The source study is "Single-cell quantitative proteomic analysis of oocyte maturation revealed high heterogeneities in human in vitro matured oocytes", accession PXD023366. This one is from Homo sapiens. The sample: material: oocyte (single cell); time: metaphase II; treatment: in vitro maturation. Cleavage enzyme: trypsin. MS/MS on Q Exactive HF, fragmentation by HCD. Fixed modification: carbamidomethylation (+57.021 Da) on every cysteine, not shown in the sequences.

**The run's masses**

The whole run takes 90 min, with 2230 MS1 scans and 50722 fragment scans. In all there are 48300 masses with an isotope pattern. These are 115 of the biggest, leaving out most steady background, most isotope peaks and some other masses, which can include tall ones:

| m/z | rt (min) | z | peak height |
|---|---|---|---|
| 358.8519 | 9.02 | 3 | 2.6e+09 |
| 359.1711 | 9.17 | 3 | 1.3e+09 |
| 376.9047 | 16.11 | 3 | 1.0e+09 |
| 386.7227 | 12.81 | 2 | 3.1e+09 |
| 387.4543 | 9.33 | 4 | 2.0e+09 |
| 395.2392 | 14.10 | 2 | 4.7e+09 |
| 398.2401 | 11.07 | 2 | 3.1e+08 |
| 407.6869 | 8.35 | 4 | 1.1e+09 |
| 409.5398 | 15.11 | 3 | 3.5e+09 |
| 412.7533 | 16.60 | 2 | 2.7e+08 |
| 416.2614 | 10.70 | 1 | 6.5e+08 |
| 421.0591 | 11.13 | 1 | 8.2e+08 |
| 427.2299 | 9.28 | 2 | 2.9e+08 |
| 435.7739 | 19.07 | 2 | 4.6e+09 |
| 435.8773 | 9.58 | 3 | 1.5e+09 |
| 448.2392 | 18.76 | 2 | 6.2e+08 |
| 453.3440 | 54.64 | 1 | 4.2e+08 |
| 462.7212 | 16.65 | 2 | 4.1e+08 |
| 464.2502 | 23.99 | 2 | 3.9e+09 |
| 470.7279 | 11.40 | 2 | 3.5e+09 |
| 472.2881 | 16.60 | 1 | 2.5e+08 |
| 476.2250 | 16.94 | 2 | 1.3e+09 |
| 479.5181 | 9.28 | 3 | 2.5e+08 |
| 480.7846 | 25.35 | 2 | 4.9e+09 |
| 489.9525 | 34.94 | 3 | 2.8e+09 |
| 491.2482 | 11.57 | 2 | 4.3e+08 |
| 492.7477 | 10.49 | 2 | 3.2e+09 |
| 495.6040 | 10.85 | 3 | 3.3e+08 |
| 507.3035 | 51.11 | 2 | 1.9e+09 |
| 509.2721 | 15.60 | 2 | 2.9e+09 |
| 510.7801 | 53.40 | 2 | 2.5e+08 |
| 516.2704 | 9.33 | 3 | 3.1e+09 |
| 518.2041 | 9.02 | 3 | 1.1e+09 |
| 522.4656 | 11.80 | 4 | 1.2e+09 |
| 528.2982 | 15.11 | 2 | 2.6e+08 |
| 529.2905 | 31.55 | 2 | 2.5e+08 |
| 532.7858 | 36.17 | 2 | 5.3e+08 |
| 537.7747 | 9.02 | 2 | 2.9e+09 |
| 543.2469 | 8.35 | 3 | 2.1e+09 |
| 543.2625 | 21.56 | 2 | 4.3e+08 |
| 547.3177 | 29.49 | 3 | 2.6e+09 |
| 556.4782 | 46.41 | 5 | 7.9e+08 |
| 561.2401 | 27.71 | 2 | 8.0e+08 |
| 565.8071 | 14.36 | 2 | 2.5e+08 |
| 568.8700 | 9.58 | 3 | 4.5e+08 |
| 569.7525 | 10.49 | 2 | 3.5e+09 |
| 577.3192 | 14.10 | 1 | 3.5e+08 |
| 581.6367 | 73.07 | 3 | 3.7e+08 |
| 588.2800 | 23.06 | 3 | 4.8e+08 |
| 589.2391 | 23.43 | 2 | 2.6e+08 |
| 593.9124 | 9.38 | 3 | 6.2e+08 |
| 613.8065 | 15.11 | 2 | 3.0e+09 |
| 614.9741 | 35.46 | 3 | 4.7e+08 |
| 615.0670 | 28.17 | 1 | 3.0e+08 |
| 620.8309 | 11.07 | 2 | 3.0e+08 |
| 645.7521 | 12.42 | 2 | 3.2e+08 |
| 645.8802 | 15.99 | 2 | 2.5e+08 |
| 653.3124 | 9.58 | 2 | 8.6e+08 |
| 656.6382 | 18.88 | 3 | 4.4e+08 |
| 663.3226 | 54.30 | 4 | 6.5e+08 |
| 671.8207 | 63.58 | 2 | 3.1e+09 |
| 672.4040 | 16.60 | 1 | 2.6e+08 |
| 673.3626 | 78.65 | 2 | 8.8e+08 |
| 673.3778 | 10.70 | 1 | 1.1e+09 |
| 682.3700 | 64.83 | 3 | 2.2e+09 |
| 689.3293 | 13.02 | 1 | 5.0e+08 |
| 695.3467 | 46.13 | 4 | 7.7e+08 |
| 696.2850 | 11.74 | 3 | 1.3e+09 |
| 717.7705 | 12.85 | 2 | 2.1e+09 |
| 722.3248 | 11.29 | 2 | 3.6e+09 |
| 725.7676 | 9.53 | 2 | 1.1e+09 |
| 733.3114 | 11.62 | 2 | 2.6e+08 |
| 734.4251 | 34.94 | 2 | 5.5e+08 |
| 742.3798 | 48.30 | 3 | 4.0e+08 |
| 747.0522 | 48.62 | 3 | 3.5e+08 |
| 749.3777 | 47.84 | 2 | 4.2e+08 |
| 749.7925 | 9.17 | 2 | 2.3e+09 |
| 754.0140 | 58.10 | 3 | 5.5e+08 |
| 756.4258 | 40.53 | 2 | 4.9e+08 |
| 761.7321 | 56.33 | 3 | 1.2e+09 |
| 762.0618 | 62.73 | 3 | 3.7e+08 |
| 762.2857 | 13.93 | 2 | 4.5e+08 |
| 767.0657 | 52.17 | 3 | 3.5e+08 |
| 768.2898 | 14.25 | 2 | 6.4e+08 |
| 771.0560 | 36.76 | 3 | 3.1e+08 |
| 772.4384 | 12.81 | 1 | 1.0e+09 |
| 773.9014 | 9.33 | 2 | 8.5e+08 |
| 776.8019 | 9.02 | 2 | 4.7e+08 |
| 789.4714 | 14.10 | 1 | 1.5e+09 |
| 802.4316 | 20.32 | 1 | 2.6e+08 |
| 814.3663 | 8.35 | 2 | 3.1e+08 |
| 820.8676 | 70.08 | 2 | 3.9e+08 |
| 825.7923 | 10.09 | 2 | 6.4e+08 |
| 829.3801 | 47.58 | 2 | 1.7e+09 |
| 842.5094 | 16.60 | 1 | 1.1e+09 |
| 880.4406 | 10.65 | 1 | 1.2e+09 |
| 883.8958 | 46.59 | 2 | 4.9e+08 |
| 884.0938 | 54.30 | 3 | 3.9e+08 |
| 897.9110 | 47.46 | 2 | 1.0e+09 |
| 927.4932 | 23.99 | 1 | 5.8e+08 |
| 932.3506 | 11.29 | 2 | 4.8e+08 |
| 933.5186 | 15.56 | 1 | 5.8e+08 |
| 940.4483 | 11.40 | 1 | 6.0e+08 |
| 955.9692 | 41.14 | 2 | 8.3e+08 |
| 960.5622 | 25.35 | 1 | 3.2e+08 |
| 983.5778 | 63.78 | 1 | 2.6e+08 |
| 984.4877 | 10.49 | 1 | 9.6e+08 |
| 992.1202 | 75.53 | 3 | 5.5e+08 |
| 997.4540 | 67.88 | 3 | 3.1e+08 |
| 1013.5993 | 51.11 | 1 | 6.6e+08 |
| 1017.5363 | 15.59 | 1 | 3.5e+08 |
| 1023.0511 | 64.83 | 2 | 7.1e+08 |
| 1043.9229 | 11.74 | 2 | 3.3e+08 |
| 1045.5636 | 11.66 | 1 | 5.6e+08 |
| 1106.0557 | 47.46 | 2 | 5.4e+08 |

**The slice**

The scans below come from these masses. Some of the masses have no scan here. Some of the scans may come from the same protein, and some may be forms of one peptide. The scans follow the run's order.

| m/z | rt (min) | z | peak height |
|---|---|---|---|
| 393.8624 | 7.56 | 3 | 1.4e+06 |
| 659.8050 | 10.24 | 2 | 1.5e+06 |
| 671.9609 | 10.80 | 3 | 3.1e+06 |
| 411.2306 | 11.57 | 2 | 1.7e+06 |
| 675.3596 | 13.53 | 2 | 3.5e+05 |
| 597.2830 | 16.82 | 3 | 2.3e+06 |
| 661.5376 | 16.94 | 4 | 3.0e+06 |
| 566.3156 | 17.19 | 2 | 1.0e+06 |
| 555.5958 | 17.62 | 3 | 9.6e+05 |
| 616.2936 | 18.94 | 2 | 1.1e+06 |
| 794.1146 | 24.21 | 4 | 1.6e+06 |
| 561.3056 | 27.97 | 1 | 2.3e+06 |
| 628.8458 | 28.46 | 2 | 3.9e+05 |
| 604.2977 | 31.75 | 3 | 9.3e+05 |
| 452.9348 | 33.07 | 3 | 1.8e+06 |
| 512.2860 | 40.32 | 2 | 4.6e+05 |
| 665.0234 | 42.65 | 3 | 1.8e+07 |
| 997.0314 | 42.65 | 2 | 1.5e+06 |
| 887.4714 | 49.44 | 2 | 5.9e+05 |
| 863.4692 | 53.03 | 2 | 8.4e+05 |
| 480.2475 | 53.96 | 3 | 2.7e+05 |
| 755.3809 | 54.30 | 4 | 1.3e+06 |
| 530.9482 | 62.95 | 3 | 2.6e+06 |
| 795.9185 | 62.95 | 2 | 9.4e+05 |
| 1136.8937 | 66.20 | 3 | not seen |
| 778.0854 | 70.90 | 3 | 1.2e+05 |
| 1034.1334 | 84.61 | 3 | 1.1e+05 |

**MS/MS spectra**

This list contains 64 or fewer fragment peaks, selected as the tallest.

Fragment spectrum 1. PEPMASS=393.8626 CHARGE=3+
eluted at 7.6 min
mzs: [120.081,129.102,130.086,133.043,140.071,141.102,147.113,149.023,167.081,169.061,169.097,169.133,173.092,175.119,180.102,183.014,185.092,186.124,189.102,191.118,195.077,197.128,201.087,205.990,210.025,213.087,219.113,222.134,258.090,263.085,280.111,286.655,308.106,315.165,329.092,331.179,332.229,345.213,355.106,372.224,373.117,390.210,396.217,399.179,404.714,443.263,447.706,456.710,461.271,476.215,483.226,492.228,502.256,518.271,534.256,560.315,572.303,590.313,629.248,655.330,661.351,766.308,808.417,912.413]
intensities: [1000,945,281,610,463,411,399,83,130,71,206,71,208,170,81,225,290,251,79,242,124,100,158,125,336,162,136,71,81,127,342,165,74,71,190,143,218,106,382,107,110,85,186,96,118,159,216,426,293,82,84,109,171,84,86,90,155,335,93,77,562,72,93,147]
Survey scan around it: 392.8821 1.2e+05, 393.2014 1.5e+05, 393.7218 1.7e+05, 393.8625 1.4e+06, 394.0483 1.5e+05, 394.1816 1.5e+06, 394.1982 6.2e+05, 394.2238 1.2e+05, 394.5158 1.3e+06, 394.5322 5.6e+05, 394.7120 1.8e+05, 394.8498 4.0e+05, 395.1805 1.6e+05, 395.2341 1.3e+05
Peptide: VPAPCHYAHK (0.90)
Interpreted peaks: 147.113 y1 | 518.271 y4 | 655.330 y5 | 912.413 y7 | 456.710 y7^2 | 492.228 y8^2 | 197.128 b2 | 129.102 y1-18 | 130.086 y1-17 | 169.133 a2 | 133.043 Imm-C(cam)

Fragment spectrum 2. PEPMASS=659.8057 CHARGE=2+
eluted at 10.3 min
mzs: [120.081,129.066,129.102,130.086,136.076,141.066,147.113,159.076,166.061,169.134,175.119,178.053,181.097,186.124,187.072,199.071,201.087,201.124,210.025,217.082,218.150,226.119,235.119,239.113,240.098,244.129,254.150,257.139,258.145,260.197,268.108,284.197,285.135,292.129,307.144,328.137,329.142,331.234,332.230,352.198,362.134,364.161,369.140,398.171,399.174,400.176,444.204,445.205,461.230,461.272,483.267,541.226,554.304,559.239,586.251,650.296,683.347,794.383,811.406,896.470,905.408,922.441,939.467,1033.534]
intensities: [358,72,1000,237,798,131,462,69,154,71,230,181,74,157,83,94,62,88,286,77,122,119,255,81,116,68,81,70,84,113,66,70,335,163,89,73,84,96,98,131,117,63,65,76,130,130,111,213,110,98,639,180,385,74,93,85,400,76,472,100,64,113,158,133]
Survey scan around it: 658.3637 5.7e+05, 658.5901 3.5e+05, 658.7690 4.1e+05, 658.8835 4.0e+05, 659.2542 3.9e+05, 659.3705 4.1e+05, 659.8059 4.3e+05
Peptide: ESYQQEAPGGPR (0.99)
Interpreted peaks: 175.119 y1 | 483.267 y5 | 554.304 y6 | 683.347 y7 | 811.406 y8 | 939.467 y9 | 217.082 b2 | 794.383 y8-17 | 922.441 y9-17 | 461.230 y9-18^2 | 199.071 b2-18 | 362.134 b3-18 | 226.119 int. APG | 136.076 Imm-Y

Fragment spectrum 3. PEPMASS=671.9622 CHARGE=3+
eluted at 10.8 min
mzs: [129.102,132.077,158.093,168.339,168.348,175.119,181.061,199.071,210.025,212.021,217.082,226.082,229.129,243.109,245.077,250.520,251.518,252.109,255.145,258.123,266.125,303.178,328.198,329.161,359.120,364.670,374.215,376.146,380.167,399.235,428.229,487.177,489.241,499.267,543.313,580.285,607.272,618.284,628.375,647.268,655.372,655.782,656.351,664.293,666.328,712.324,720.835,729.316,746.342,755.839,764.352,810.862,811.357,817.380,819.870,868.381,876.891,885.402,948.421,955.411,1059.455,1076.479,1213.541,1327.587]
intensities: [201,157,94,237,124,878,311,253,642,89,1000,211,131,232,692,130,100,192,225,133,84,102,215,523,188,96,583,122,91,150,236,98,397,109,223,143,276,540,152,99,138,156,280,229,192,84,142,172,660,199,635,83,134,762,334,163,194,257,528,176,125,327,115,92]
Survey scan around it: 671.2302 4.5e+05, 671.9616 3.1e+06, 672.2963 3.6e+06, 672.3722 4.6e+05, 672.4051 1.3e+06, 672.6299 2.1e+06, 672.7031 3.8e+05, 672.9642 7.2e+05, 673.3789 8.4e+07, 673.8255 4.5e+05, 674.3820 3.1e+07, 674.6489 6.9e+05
Peptide: DENQSINHQMAQEDAQR (0.99)
Interpreted peaks: 175.119 y1 | 303.178 y2 | 374.215 y3 | 489.241 y4 | 618.284 y5 | 746.342 y6 | 817.380 y7 | 948.421 y8 | 1076.479 y9 | 1213.541 y10 | 607.272 y10^2 | 1327.587 y11 | 664.293 y11^2 | 720.835 y12^2 | 764.352 y13^2 | 885.402 y15^2 | 245.077 b2 | 359.120 b3 | 487.177 b4 | 158.093 y1-17 | 729.316 y6-17 | 364.670 y6-18^2 | 1059.455 y9-17 | 655.782 y11-17^2 | 712.324 y12-17^2 | 755.839 y13-17^2 | 819.870 y14-17^2 | 876.891 y15-17^2 | 217.082 a2 | 243.109 int. NQ | 252.109 int. NH | 266.125 int. HQ | 380.167 int. NHQ

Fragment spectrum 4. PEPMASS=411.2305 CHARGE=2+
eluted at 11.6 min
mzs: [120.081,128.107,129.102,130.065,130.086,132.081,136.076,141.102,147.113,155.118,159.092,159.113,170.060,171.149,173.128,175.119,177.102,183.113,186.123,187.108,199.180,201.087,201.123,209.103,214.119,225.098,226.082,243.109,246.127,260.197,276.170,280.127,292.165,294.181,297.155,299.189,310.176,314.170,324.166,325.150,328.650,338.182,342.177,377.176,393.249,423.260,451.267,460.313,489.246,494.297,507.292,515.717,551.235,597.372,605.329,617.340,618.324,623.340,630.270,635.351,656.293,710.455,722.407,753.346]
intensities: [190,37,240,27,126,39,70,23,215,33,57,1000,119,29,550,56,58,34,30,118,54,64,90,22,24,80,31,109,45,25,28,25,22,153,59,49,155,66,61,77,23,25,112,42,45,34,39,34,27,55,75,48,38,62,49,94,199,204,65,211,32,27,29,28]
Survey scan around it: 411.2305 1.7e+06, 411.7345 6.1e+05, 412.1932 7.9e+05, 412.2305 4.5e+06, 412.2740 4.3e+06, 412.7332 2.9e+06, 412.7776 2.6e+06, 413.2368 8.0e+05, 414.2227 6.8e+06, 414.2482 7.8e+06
Peptide: SVQNVFK (0.99)
Interpreted peaks: 147.113 y1 | 294.181 y2 | 393.249 y3 | 507.292 y4 | 635.351 y5 | 187.108 b2 | 129.102 y1-18 | 130.086 y1-17 | 276.170 y2-18 | 618.324 y5-17 | 297.155 b3-18 | 159.113 a2 | 186.123 int. NV-28 | 214.119 int. NV | 243.109 int. QN | 342.177 int. VQN | 489.246 int. QNVF | 120.081 Imm-F

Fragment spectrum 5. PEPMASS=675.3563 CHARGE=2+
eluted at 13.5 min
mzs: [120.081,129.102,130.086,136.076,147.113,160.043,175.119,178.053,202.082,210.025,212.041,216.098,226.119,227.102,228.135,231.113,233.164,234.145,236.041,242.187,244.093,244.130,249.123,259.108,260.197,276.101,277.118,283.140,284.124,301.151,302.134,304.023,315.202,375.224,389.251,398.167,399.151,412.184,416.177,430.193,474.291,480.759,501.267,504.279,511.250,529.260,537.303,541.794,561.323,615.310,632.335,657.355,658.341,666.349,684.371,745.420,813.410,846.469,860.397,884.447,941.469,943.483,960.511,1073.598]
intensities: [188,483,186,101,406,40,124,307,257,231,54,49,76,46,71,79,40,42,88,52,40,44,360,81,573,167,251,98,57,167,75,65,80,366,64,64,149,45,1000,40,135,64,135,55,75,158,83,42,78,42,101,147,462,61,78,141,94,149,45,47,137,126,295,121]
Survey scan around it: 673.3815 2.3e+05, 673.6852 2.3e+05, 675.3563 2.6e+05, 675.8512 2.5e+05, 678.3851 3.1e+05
Peptide: EFINTLQDNKK (0.99)
Interpreted peaks: 147.113 y1 | 389.251 y3 | 504.279 y4 | 632.335 y5 | 745.420 y6 | 846.469 y7 | 960.511 y8 | 480.759 y8^2 | 1073.598 y9 | 537.303 y9^2 | 277.118 b2 | 129.102 y1-18 | 130.086 y1-17 | 615.310 y5-17 | 943.483 y8-17 | 259.108 b2-18 | 249.123 a2 | 666.349 precursor-18^2 | 120.081 Imm-F

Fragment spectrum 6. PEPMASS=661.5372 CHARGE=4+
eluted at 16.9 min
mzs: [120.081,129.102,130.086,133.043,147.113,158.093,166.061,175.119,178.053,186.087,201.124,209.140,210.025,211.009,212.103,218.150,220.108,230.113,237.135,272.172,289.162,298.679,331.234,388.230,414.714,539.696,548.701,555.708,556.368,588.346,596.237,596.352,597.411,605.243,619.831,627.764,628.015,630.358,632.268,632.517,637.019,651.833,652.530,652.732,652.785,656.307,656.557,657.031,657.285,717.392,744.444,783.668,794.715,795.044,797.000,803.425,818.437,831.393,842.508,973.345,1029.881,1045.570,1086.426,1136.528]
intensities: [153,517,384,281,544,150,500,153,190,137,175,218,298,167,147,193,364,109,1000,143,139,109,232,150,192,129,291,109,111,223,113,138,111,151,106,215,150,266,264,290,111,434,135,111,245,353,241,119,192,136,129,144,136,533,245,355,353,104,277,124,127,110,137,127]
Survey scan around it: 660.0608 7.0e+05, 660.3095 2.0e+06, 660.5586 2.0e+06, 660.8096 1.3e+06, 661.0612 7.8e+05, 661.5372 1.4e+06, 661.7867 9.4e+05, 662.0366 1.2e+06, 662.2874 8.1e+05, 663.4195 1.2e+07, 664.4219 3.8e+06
Peptide: no reliable match

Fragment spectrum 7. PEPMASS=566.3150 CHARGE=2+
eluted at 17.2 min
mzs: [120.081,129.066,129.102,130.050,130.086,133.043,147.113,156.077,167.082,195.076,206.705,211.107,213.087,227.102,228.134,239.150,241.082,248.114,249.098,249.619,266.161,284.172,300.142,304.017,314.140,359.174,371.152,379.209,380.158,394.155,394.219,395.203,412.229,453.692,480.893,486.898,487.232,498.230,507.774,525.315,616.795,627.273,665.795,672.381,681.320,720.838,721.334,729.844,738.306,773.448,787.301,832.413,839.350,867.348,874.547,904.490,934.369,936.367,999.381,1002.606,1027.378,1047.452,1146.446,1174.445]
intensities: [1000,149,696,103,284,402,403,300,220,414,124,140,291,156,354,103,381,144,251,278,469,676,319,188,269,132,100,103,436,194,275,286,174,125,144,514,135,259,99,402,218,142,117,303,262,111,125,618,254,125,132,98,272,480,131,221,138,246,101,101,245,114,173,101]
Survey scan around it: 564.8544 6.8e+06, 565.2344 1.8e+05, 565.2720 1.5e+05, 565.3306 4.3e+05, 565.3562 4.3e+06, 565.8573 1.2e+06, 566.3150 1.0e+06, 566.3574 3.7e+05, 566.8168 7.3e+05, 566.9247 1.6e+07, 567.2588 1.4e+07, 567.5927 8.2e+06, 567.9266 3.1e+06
Peptide: ELYSILQHK as its M+1 isotope (0.85)
Interpreted peaks: 147.113 y1 | 284.172 y2 | 412.229 y3 | 525.315 y4 | 129.102 y1-18 | 130.086 y1-17 | 266.161 y2-18 | 394.219 y3-18 | 395.203 y3-17

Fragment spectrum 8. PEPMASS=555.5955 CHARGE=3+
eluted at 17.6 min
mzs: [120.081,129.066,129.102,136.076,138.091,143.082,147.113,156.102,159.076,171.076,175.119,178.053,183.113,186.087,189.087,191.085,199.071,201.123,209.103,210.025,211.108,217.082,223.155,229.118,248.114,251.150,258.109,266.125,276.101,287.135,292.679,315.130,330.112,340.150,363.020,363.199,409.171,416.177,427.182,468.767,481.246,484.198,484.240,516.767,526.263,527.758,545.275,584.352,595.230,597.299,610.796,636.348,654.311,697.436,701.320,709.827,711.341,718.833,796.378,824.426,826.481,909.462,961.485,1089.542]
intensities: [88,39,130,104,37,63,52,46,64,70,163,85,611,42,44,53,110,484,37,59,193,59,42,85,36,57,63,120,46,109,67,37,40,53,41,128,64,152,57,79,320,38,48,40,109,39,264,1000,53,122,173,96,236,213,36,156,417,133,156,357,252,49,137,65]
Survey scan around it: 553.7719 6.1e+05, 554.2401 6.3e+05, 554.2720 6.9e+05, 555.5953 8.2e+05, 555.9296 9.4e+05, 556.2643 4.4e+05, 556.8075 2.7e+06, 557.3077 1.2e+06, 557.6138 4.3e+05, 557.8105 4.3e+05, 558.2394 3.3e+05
Peptide: EVESMGAHLNAYSTR (0.99)
Interpreted peaks: 175.119 y1 | 363.199 y3 | 526.263 y4 | 597.299 y5 | 711.341 y6 | 824.426 y7 | 961.485 y8 | 481.246 y8^2 | 516.767 y9^2 | 1089.542 y10 | 545.275 y10^2 | 610.796 y11^2 | 654.311 y12^2 | 718.833 y13^2 | 229.118 b2 | 709.827 y13-18^2 | 211.108 b2-18 | 340.150 b3-18 | 427.182 b4-18 | 201.123 a2 | 129.066 int. GA | 171.076 int. ST-18 | 186.087 int. NA | 189.087 int. ST | 199.071 int. ES-18 | 209.103 int. AH | 217.082 int. ES | 223.155 int. HL-28 | 251.150 int. HL | 266.125 int. GAH | 276.101 int. SMG | 136.076 Imm-Y

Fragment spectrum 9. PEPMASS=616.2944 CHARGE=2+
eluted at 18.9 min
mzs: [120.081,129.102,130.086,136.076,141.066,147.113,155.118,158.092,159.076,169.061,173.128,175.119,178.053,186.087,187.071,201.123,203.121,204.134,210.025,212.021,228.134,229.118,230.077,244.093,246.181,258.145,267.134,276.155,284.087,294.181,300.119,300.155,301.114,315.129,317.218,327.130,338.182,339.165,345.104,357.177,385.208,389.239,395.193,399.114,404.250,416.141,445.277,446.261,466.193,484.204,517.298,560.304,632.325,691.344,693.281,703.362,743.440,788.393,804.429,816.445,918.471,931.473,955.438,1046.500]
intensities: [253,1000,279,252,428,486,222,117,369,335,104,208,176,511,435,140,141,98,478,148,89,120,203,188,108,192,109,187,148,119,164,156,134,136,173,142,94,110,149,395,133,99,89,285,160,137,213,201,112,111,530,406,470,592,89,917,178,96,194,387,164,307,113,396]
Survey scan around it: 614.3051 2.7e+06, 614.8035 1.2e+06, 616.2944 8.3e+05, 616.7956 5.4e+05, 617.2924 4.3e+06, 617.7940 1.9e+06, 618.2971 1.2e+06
Peptide: ANDDLADAGLEK (0.99)
Interpreted peaks: 147.113 y1 | 276.155 y2 | 389.239 y3 | 446.261 y4 | 517.298 y5 | 632.325 y6 | 703.362 y7 | 816.445 y8 | 931.473 y9 | 1046.500 y10 | 186.087 b2 | 301.114 b3 | 416.141 b4 | 129.102 y1-18 | 130.086 y1-17 | 258.145 y2-18 | 169.061 b2-17 | 284.087 b3-17 | 399.114 b4-17 | 158.092 a2 | 244.093 int. DAG | 300.155 int. DLA | 315.129 int. ADAG | 345.104 int. NDD | 357.177 int. DAGL
Further peaks fit a co-eluting peptide: GEENLMDAQVK, 2+, precursor 617.29. Ions: 187.071 b2 | 246.181 y2 | 445.277 y4 | 560.304 y5 | 691.344 y6 | 804.429 y7 | 918.471 y8

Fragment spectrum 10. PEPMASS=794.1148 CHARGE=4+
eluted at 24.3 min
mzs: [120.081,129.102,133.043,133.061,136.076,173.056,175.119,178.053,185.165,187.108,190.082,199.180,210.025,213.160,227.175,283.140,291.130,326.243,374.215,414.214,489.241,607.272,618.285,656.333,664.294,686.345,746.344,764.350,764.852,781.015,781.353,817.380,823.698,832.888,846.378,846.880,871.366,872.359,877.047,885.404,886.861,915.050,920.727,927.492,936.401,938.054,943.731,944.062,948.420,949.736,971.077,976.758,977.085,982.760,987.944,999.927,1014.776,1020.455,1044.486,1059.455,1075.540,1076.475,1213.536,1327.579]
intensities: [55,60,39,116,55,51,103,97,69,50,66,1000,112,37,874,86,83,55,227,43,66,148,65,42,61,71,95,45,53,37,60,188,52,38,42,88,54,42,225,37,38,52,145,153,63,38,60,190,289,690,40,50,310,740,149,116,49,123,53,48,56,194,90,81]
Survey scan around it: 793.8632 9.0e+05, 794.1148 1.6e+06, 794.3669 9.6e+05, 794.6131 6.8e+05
Peptide: LLVSMCQGNRDENQSINHQMAQEDAQR as its M+1 isotope (0.80); alternatively LLVSMCQGN[Deamidated]RDENQSINHQMAQEDAQR (0.05)
Interpreted peaks, taking the likeliest candidate: 175.119 y1 | 374.215 y3 | 489.241 y4 | 618.285 y5 | 746.344 y6 | 817.380 y7 | 948.420 y8 | 1076.475 y9 | 1213.536 y10 | 607.272 y10^2 | 1327.579 y11 | 664.294 y11^2 | 764.350 y13^2 | 885.404 y15^2 | 781.015 y20^3 | 823.698 y21^3 | 877.047 y22^3 | 920.727 y23^3 | 949.736 y24^3 | 982.760 y25^3 | 1020.455 y26^3 | 227.175 b2 | 326.243 b3 | 1059.455 y9-17 | 199.180 a2 | 185.165 int. LV-28 | 187.108 int. VS | 213.160 int. LV | 133.043 Imm-C(cam) | 764.852 y13^2 iso1 | 781.353 y20^3 iso1

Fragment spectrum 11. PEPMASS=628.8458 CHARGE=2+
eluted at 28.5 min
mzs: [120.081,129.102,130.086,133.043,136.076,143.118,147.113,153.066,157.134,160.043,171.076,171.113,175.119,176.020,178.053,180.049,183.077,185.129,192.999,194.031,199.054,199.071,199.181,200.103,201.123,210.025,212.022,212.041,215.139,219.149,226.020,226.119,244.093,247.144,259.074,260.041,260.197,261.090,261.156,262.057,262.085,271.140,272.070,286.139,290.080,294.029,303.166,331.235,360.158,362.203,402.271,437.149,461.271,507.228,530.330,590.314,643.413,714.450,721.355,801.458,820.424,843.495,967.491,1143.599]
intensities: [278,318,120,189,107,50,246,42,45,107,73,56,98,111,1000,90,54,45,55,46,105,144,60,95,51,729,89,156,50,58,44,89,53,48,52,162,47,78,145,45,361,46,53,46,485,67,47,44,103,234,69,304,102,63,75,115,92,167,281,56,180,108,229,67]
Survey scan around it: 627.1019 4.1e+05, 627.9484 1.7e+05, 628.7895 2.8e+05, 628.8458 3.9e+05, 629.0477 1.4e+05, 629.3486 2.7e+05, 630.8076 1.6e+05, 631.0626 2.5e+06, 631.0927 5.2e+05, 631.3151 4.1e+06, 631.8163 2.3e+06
Peptide: LGDQEAIQAAIK (0.90)
Interpreted peaks: 147.113 y1 | 260.197 y2 | 331.235 y3 | 402.271 y4 | 530.330 y5 | 643.413 y6 | 714.450 y7 | 843.495 y8 | 1143.599 y11 | 171.113 b2 | 286.139 b3 | 129.102 y1-18 | 130.086 y1-17 | 143.118 a2

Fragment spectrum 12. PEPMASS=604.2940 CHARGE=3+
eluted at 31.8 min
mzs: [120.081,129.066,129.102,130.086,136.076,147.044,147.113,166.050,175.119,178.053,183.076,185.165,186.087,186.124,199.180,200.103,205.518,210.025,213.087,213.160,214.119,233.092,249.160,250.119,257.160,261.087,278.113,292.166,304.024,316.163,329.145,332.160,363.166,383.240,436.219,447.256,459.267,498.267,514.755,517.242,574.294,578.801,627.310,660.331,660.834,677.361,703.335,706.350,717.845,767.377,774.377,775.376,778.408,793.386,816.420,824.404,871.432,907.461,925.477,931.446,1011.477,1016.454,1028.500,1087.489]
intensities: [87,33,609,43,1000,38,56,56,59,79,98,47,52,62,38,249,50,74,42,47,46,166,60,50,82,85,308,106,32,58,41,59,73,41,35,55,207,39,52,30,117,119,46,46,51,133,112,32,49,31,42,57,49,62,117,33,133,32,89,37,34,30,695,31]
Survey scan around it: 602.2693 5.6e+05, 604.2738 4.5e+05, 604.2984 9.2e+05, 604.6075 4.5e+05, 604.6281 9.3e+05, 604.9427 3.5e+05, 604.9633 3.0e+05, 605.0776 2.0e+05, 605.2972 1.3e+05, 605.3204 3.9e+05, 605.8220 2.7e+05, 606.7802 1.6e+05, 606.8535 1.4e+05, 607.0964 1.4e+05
Peptide: YNVDYKPDIEDGNLR (0.99)
Interpreted peaks: 175.119 y1 | 459.267 y4 | 574.294 y5 | 703.335 y6 | 816.420 y7 | 931.446 y8 | 1028.500 y9 | 514.755 y9^2 | 578.801 y10^2 | 660.331 y11^2 | 717.845 y12^2 | 767.377 y13^2 | 824.404 y14^2 | 278.113 b2 | 1011.477 y9-17 | 261.087 b2-17 | 250.119 a2 | 186.124 int. NV-28 | 213.087 int. PD | 214.119 int. NV | 292.166 int. YK | 329.145 int. NVD | 136.076 Imm-Y | 660.834 y11^2 iso1

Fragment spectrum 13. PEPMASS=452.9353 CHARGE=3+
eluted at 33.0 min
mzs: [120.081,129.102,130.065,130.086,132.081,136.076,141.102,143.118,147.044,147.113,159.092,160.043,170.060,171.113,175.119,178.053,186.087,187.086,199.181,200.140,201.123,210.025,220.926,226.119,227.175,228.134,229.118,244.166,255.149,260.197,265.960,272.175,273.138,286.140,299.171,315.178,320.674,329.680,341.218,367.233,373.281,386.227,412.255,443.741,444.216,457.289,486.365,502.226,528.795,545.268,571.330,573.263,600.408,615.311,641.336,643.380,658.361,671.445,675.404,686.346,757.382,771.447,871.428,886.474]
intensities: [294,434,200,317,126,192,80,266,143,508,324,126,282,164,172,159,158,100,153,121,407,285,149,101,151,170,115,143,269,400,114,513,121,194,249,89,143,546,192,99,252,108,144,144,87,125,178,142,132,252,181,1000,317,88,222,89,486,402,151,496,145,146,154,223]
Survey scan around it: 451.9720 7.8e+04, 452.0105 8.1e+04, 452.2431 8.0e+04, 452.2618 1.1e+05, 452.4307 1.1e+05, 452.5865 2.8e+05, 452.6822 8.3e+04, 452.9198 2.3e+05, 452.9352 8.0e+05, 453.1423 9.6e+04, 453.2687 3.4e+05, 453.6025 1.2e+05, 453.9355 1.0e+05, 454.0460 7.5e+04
Peptide: ASREELANLLIK (0.99)
Interpreted peaks: 147.113 y1 | 260.197 y2 | 373.281 y3 | 486.365 y4 | 600.408 y5 | 671.445 y6 | 457.289 y8^2 | 643.380 y11^2 | 315.178 b3 | 444.216 b4 | 573.263 b5 | 686.346 b6 | 757.382 b7 | 871.428 b8 | 129.102 y1-18 | 130.086 y1-17 | 545.268 a5 | 299.171 int. LAN | 341.218 int. NLL | 412.255 int. LANL | 502.226 int. SREE
Further peaks fit a co-eluting peptide: WIGLDLSNGKPR, 3+, precursor 452.59. Ions: 175.119 y1 | 571.330 y5 | 658.361 y6 | 771.447 y7 | 886.474 y8

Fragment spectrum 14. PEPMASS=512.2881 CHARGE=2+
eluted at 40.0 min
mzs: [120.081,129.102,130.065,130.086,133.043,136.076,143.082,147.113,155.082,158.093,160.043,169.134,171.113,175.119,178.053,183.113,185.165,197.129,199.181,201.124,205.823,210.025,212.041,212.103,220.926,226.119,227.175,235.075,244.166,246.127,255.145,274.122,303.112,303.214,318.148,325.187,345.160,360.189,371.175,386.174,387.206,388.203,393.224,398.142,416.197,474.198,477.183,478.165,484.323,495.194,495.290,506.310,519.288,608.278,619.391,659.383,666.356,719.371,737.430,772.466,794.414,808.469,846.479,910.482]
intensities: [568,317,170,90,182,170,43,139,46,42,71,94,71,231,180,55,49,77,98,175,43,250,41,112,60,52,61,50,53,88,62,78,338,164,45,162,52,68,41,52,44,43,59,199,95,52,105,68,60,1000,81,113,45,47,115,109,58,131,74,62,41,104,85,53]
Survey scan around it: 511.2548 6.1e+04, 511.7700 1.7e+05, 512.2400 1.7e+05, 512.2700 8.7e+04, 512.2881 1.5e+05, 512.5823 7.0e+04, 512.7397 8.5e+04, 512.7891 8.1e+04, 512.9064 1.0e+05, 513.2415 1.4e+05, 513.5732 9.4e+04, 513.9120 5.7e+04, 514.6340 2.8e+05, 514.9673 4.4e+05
Peptide: LGSM[Oxidation]ILAFR (0.90)
Interpreted peaks: 175.119 y1 | 393.224 y3 | 506.310 y4 | 619.391 y5 | 910.482 y8 | 171.113 b2 | 158.093 y1-17 | 846.479 y8-64 | 120.081 Imm-F

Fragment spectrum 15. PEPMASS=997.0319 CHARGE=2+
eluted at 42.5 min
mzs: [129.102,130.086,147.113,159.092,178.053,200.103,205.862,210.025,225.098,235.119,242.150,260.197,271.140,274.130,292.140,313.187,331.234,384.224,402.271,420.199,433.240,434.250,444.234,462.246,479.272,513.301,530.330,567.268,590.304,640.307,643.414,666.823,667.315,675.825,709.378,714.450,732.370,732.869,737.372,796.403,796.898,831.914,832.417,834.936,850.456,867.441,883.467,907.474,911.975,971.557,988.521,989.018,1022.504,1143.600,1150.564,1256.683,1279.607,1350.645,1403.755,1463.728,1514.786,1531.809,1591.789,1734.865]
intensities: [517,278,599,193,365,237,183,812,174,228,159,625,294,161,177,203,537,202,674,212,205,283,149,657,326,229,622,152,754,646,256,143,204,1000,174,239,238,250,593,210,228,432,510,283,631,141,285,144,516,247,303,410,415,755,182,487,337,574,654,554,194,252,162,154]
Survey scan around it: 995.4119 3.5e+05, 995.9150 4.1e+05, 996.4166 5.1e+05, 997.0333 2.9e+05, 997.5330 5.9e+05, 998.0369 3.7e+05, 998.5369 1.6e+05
Against scan 11, the neutral mass is about 736.37 Da heavier. Recurring here: scan 11's y1, y2, y3, y4, y5, y6, y7 and y11. Moved by the same mass: scan 11's b2 to 907.474 (b9 here), b3 to 1022.504 (b10 here).
Peptide: AVGPHQFLGDQEAIQAAIK (0.99)
Interpreted peaks: 147.113 y1 | 260.197 y2 | 331.234 y3 | 402.271 y4 | 530.330 y5 | 643.414 y6 | 714.450 y7 | 971.557 y9 | 1143.600 y11 | 1256.683 y12 | 1403.755 y13 | 1531.809 y14 | 834.936 y15^2 | 883.467 y16^2 | 911.975 y17^2 | 462.246 b5 | 590.304 b6 | 737.372 b7 | 850.456 b8 | 907.474 b9 | 1022.504 b10 | 1150.564 b11 | 1279.607 b12 | 640.307 b12^2 | 1350.645 b13 | 675.825 b13^2 | 1463.728 b14 | 732.370 b14^2 | 1591.789 b15 | 796.403 b15^2 | 831.914 b16^2 | 867.441 b17^2 | 129.102 y1-18 | 130.086 y1-17 | 513.301 y5-17 | 1514.786 y14-17 | 444.234 b5-18 | 567.268 b11-17^2 | 666.823 b13-18^2 | 667.315 b13-17^2 | 434.250 a5 | 709.378 a7 | 988.521 precursor-17^2 | 200.103 int. QA | 235.119 int. PH | 242.150 int. IQ | 271.140 int. QAA | 292.140 int. GPH | 313.187 int. AIQ | 384.224 int. AIQA | 420.199 int. GPHQ | 732.869 b14^2 iso1 | 796.898 b15^2 iso1 | 832.417 b16^2 iso1 | 989.018 precursor-17^2 iso1

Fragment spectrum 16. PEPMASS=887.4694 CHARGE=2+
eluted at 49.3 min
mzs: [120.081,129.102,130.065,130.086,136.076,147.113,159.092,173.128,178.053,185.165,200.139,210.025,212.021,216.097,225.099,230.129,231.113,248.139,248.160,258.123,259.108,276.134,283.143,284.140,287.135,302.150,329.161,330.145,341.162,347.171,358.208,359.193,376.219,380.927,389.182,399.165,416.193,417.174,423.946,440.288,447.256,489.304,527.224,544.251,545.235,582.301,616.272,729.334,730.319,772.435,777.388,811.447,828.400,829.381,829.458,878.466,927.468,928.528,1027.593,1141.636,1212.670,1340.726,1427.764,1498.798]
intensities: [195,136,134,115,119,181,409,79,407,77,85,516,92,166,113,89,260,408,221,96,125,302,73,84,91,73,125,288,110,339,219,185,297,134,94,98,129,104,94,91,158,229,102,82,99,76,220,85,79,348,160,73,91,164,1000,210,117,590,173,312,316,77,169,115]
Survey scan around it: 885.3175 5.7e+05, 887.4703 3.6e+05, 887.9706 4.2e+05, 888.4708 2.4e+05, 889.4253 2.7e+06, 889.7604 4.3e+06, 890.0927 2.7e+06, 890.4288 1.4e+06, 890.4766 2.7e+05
Peptide: QFASQANVVGPWIQTK (0.99)
Interpreted peaks: 147.113 y1 | 248.160 y2 | 376.219 y3 | 489.304 y4 | 772.435 y6 | 829.458 y7 | 928.528 y8 | 1027.593 y9 | 1141.636 y10 | 1212.670 y11 | 1340.726 y12 | 1427.764 y13 | 1498.798 y14 | 276.134 b2 | 347.171 b3 | 129.102 y1-18 | 130.086 y1-17 | 358.208 y3-18 | 359.193 y3-17 | 811.447 y7-18 | 258.123 b2-18 | 259.108 b2-17 | 329.161 b3-18 | 330.145 b3-17 | 416.193 b4-18 | 417.174 b4-17 | 544.251 b5-18 | 545.235 b5-17 | 616.272 b6-17 | 729.334 b7-18 | 730.319 b7-17 | 828.400 b8-18 | 829.381 b8-17 | 927.468 b9-18 | 248.139 a2 | 878.466 precursor-18^2 | 216.097 int. SQ | 284.140 int. PW | 287.135 int. ASQ | 341.162 int. GPW | 120.081 Imm-F | 159.092 Imm-W

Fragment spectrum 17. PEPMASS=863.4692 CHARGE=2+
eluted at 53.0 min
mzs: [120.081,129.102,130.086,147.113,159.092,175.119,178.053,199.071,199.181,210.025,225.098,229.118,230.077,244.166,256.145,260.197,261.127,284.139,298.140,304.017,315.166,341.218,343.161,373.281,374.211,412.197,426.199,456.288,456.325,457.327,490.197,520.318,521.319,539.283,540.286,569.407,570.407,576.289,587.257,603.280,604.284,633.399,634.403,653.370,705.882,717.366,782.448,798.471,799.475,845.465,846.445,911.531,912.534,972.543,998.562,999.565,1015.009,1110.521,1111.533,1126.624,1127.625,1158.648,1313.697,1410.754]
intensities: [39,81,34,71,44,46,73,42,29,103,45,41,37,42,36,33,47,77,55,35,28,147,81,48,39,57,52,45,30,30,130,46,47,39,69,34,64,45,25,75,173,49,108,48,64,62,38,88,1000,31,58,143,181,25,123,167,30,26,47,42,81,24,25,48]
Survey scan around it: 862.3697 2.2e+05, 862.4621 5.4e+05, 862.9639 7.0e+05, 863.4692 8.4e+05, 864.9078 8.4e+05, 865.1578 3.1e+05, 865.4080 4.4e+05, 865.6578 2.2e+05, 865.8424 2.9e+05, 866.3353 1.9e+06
Peptide: HSVLMSVIAGEAVASVR (0.65); alternatively DLEQRLSVGKDSHLK as its M+1 isotope (0.10)
Different peptides fit this precursor.
Interpreted peaks, taking the likeliest candidate: 175.119 y1 | 972.543 y10 | 1158.648 y12 | 225.098 b2

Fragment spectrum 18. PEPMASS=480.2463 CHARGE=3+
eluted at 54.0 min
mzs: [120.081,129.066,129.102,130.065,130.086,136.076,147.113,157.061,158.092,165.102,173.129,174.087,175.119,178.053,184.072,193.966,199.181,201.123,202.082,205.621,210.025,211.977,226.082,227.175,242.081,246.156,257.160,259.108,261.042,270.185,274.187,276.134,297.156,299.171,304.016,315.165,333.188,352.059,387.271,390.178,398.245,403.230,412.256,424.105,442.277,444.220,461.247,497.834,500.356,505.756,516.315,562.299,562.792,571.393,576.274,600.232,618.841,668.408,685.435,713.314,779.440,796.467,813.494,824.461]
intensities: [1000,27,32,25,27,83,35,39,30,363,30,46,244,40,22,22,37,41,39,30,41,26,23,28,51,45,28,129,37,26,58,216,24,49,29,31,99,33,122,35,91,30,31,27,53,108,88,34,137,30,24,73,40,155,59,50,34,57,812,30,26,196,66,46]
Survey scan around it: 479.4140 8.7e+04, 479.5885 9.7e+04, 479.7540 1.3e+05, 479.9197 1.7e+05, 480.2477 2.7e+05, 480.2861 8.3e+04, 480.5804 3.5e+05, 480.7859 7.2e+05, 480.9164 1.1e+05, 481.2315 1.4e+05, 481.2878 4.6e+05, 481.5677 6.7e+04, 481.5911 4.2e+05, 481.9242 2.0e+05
Peptide: NSILAQVLDQSAR, carrying an aluminium ion in place of three protons (+23.958 Da) at an undetermined site (0.90)
Interpreted peaks: 175.119 y1 | 246.156 y2 | 333.188 y3 | 461.247 y4 | 600.232 y5 | 713.314 y6 | 202.082 b2 | 315.165 b3 | 158.092 y1-17 | 444.220 y4-17 | 184.072 b2-18 | 297.156 b3-18 | 174.087 a2

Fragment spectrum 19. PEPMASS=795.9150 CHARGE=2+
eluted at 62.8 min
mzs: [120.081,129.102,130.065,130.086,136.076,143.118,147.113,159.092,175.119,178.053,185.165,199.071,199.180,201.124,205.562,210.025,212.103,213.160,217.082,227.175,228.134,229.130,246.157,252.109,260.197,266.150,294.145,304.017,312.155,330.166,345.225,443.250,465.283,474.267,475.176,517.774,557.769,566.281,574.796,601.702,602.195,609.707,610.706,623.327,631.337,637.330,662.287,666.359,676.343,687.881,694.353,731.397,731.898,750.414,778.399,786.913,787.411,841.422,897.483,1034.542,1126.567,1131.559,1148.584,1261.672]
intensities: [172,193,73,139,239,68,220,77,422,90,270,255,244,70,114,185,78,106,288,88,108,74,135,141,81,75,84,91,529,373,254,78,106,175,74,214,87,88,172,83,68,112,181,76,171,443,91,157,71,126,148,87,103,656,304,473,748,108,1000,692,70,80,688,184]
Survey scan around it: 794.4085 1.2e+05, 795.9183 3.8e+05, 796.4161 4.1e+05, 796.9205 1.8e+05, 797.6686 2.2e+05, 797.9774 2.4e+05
Peptide: ESLLNHFLYEVAR (0.99)
Interpreted peaks: 175.119 y1 | 246.157 y2 | 345.225 y3 | 474.267 y4 | 637.330 y5 | 750.414 y6 | 897.483 y7 | 1034.542 y8 | 517.774 y8^2 | 1148.584 y9 | 574.796 y9^2 | 1261.672 y10 | 631.337 y10^2 | 687.881 y11^2 | 731.397 y12^2 | 217.082 b2 | 330.166 b3 | 443.250 b4 | 694.353 b6 | 841.422 b7 | 229.130 y2-17 | 1131.559 y9-17 | 566.281 y9-17^2 | 199.071 b2-18 | 312.155 b3-18 | 676.343 b6-18 | 666.359 a6 | 786.913 precursor-18^2 | 787.411 precursor-17^2 | 199.180 int. LL-28 | 201.124 int. SL | 227.175 int. LL | 228.134 int. LN | 252.109 int. NH | 120.081 Imm-F | 136.076 Imm-Y | 731.898 y12^2 iso1

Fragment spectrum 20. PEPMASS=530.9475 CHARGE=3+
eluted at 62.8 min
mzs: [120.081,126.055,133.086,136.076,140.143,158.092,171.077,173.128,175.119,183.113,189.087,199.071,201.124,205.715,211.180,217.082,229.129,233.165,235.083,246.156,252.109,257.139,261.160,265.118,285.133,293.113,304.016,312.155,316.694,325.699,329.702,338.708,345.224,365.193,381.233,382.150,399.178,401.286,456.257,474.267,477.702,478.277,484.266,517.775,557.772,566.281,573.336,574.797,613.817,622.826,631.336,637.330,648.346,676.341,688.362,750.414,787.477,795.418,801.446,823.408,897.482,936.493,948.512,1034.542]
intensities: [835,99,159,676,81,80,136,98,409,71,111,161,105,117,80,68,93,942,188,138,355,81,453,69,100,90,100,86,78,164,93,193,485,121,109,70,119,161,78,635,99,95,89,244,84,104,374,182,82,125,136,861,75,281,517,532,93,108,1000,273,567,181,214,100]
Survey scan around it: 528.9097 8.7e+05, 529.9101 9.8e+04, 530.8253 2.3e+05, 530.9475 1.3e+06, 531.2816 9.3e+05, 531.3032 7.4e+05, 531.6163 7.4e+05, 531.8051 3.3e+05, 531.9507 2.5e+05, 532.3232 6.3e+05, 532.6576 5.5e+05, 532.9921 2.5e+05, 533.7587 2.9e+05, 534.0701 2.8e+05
Same neutral mass as scan 19, in a different charge state and at about the same time. The peaks in common include that scan's y4, y5, y6, y7, y8, y8^2, y9^2 and y10^2.
Peptide: ESLLNHFLYEVAR (0.99)
Interpreted peaks: 175.119 y1 | 246.156 y2 | 345.224 y3 | 474.267 y4 | 637.330 y5 | 750.414 y6 | 897.482 y7 | 1034.542 y8 | 517.775 y8^2 | 574.797 y9^2 | 631.336 y10^2 | 217.082 b2 | 158.092 y1-17 | 229.129 y2-17 | 456.257 y4-18 | 566.281 y9-17^2 | 622.826 y10-17^2 | 199.071 b2-18 | 312.155 b3-18 | 676.341 b6-18 | 823.408 b7-18 | 936.493 b8-18 | 189.087 a2 | 173.128 int. SL-28 | 183.113 int. SL-18 | 201.124 int. SL | 252.109 int. NH | 257.139 int. HF-28 | 265.118 int. YE-28 | 285.133 int. HF | 293.113 int. YE | 365.193 int. LNH | 399.178 int. NHF | 478.277 int. LLNH | 120.081 Imm-F | 136.076 Imm-Y
Further peaks fit a co-eluting peptide: LFLDGDILR, 2+, precursor 531.30. Ions: 261.160 b2 | 401.286 y3 | 573.336 y5 | 688.362 y6 | 801.446 y7 | 948.512 y8

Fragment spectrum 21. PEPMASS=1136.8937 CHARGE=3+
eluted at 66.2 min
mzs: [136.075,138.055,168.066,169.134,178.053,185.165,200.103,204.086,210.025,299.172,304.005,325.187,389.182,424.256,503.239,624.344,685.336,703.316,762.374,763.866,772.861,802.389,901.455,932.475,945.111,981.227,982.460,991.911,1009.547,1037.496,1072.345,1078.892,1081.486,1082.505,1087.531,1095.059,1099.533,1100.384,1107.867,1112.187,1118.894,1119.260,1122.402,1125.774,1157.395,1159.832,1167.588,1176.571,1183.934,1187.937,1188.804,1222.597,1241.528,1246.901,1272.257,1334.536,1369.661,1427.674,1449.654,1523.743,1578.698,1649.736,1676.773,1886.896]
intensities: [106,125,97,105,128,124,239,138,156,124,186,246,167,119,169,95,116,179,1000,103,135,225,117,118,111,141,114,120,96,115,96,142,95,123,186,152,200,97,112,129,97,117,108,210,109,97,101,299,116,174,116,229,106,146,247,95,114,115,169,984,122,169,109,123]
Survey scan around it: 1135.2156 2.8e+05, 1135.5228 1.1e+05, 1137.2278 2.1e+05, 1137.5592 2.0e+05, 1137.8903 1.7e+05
Peptide: QAVMSAQHFVSTEQVELPGPGQWVVAECPAR (0.90)
Interpreted peaks: 503.239 y4 | 703.316 y6 | 802.389 y7 | 901.455 y8 | 1087.531 y9 | 1369.661 y12 | 685.336 y12^2 | 1523.743 y14 | 762.374 y14^2 | 1037.496 y28^3 | 200.103 b2 | 299.172 b3 | 1099.533 b10 | 772.861 b14^2 | 982.460 b9-18 | 1082.505 b10-17 | 763.866 b14-18^2 | 389.182 int. AVMS
Further peaks fit a co-eluting peptide: AQPVQVAEGSEPDGFWEALGGK, 2+, precursor 1136.55. Ions: 1176.571 y11 | 1449.654 y14 | 1578.698 y15 | 1649.736 y16

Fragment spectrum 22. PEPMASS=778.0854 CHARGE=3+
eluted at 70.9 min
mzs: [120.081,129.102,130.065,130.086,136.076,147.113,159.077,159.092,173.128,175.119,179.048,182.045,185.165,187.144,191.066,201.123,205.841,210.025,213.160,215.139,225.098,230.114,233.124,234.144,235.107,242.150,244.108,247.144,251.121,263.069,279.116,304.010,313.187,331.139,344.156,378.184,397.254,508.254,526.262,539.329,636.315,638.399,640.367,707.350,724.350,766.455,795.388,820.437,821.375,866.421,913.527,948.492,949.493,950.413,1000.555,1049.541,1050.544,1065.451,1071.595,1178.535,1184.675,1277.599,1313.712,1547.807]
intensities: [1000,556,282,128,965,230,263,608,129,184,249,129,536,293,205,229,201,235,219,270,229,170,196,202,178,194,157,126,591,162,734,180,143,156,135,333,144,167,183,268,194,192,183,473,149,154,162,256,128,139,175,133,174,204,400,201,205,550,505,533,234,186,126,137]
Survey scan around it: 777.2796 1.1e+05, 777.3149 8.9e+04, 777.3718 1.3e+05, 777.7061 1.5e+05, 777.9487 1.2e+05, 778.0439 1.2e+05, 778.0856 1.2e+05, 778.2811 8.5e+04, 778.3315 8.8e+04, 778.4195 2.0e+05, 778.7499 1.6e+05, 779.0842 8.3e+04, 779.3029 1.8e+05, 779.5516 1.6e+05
Peptide: TGGQTVIQAYEIASFQVAAHLK (0.99)
Interpreted peaks: 147.113 y1 | 397.254 y3 | 539.329 y5 | 638.399 y6 | 766.455 y7 | 913.527 y8 | 1000.555 y9 | 1071.595 y10 | 1184.675 y11 | 1313.712 y12 | 1547.807 y14 | 159.077 b2 | 344.156 b4 | 129.102 y1-18 | 130.086 y1-17 | 1050.544 y19-17^2 | 526.262 b6-18 | 242.150 int. VAA | 313.187 int. IQA | 120.081 Imm-F | 136.076 Imm-Y
Further peaks fit a co-eluting peptide: MFVLDEADEMLSR, 2+, precursor 778.36. Ions: 175.119 y1 | 279.116 b2 | 378.184 b3 | 821.375 y7 | 1065.451 y9 | 1178.535 y10 | 1277.599 y11

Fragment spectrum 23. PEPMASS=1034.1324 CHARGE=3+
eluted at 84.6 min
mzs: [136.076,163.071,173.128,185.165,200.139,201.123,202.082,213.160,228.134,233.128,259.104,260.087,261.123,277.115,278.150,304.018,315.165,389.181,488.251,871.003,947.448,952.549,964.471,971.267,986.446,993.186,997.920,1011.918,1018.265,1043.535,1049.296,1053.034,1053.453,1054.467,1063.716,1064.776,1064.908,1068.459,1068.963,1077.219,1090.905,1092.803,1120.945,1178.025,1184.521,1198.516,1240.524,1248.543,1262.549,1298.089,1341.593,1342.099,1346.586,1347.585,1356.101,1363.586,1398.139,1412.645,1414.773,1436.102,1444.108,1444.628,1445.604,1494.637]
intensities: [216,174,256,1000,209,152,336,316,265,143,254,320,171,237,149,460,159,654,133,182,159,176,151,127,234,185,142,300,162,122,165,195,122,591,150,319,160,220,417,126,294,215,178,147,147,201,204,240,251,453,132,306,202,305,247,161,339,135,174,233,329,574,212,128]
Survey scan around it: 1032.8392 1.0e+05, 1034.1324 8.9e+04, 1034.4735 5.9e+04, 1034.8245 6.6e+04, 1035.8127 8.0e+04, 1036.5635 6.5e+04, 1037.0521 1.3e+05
Peptide: CNIDIDECASNPCRKGATCINGVNGFR as its M+2 isotope (0.20); alternatively VKFSCMAWTHDGKGM[Oxidation]FYNSYPQQDGK as its M+2 isotope (0.15); alternatively VKFSCM[Oxidation]AWTHDGKGMFYNSYPQQDGK as its M+2 isotope (0.05)
Interpreted peaks, taking the likeliest candidate: 1184.521 y21^2 | 1356.101 y24^2 | 1412.645 y25^2 | 1347.585 y24-17^2

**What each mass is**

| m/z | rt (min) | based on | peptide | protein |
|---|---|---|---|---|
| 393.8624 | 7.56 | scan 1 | VPAPCHYAHK | PIWIL3 |
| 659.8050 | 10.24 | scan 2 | ESYQQEAPGGPR | PIWIL3 |
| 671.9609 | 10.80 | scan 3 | DENQSINHQMAQEDAQR | ANXA7 |
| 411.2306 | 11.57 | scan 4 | SVQNVFK | NLRP4 |
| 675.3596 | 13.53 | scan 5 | EFINTLQDNKK | PIWIL3 |
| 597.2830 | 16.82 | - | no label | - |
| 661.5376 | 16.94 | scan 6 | no label | - |
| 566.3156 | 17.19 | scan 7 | ELYSILQHK as its M+1 isotope | GPD1 |
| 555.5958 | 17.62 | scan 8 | EVESMGAHLNAYSTR | UQCRC1 |
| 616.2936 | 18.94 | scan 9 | ANDDLADAGLEK | RRAGC (or a close relative) |
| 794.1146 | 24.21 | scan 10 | LLVSMCQGNRDENQSINHQMAQEDAQR as its M+1 isotope (modification uncertain) | ANXA7 |
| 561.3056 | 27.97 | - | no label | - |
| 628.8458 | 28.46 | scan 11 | LGDQEAIQAAIK | BPGM |
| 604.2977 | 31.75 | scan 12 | YNVDYKPDIEDGNLR | PIWIL3 |
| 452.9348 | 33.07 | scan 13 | ASREELANLLIK | NLRP4 |
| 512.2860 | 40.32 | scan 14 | LGSM[Oxidation]ILAFR | GDAP1 |
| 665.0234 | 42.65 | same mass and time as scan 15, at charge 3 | AVGPHQFLGDQEAIQAAIK | BPGM |
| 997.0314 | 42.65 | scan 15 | AVGPHQFLGDQEAIQAAIK | BPGM |
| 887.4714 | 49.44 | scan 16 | QFASQANVVGPWIQTK | ACTN4 |
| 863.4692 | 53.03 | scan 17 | HSVLMSVIAGEAVASVR (uncertain) | KDM1B, if the peptide is right |
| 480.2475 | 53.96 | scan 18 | NSILAQVLDQSAR with an aluminium ion in place of three protons (+23.958 Da); the site is not settled | PDCD5 |
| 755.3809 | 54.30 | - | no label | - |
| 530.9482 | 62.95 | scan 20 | ESLLNHFLYEVAR | AFM |
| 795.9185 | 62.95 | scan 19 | ESLLNHFLYEVAR | AFM |
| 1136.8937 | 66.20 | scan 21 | QAVMSAQHFVSTEQVELPGPGQWVVAECPAR | FCSK |
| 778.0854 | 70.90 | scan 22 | TGGQTVIQAYEIASFQVAAHLK | FBXW12 |
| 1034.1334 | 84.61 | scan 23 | CNIDIDECASNPCRKGATCINGVNGFR as its M+2 isotope (only a guess) | - |

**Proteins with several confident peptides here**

- Scans 1, 2, 5 and 12: 4 peptides of Piwi-like protein 3 (PIWIL3, Q7Z3Z3). These scans cover residues 17-28, 145-159, 438-448 and 849-858 of its 882 residues.
- Scans 3 and 10: 2 peptides of Annexin A7 (ANXA7, P20073). These scans cover residues 322-348 of its 488 residues.
- Scans 4 and 13: 2 peptides of NACHT, LRR and PYD domains-containing protein 4 (NLRP4, Q96MN2). These scans cover residues 50-61 and 605-611 of its 994 residues.
- Scans 11 and 15: 2 peptides of Bisphosphoglycerate mutase (BPGM, P07738). These scans cover residues 228-246 of its 259 residues.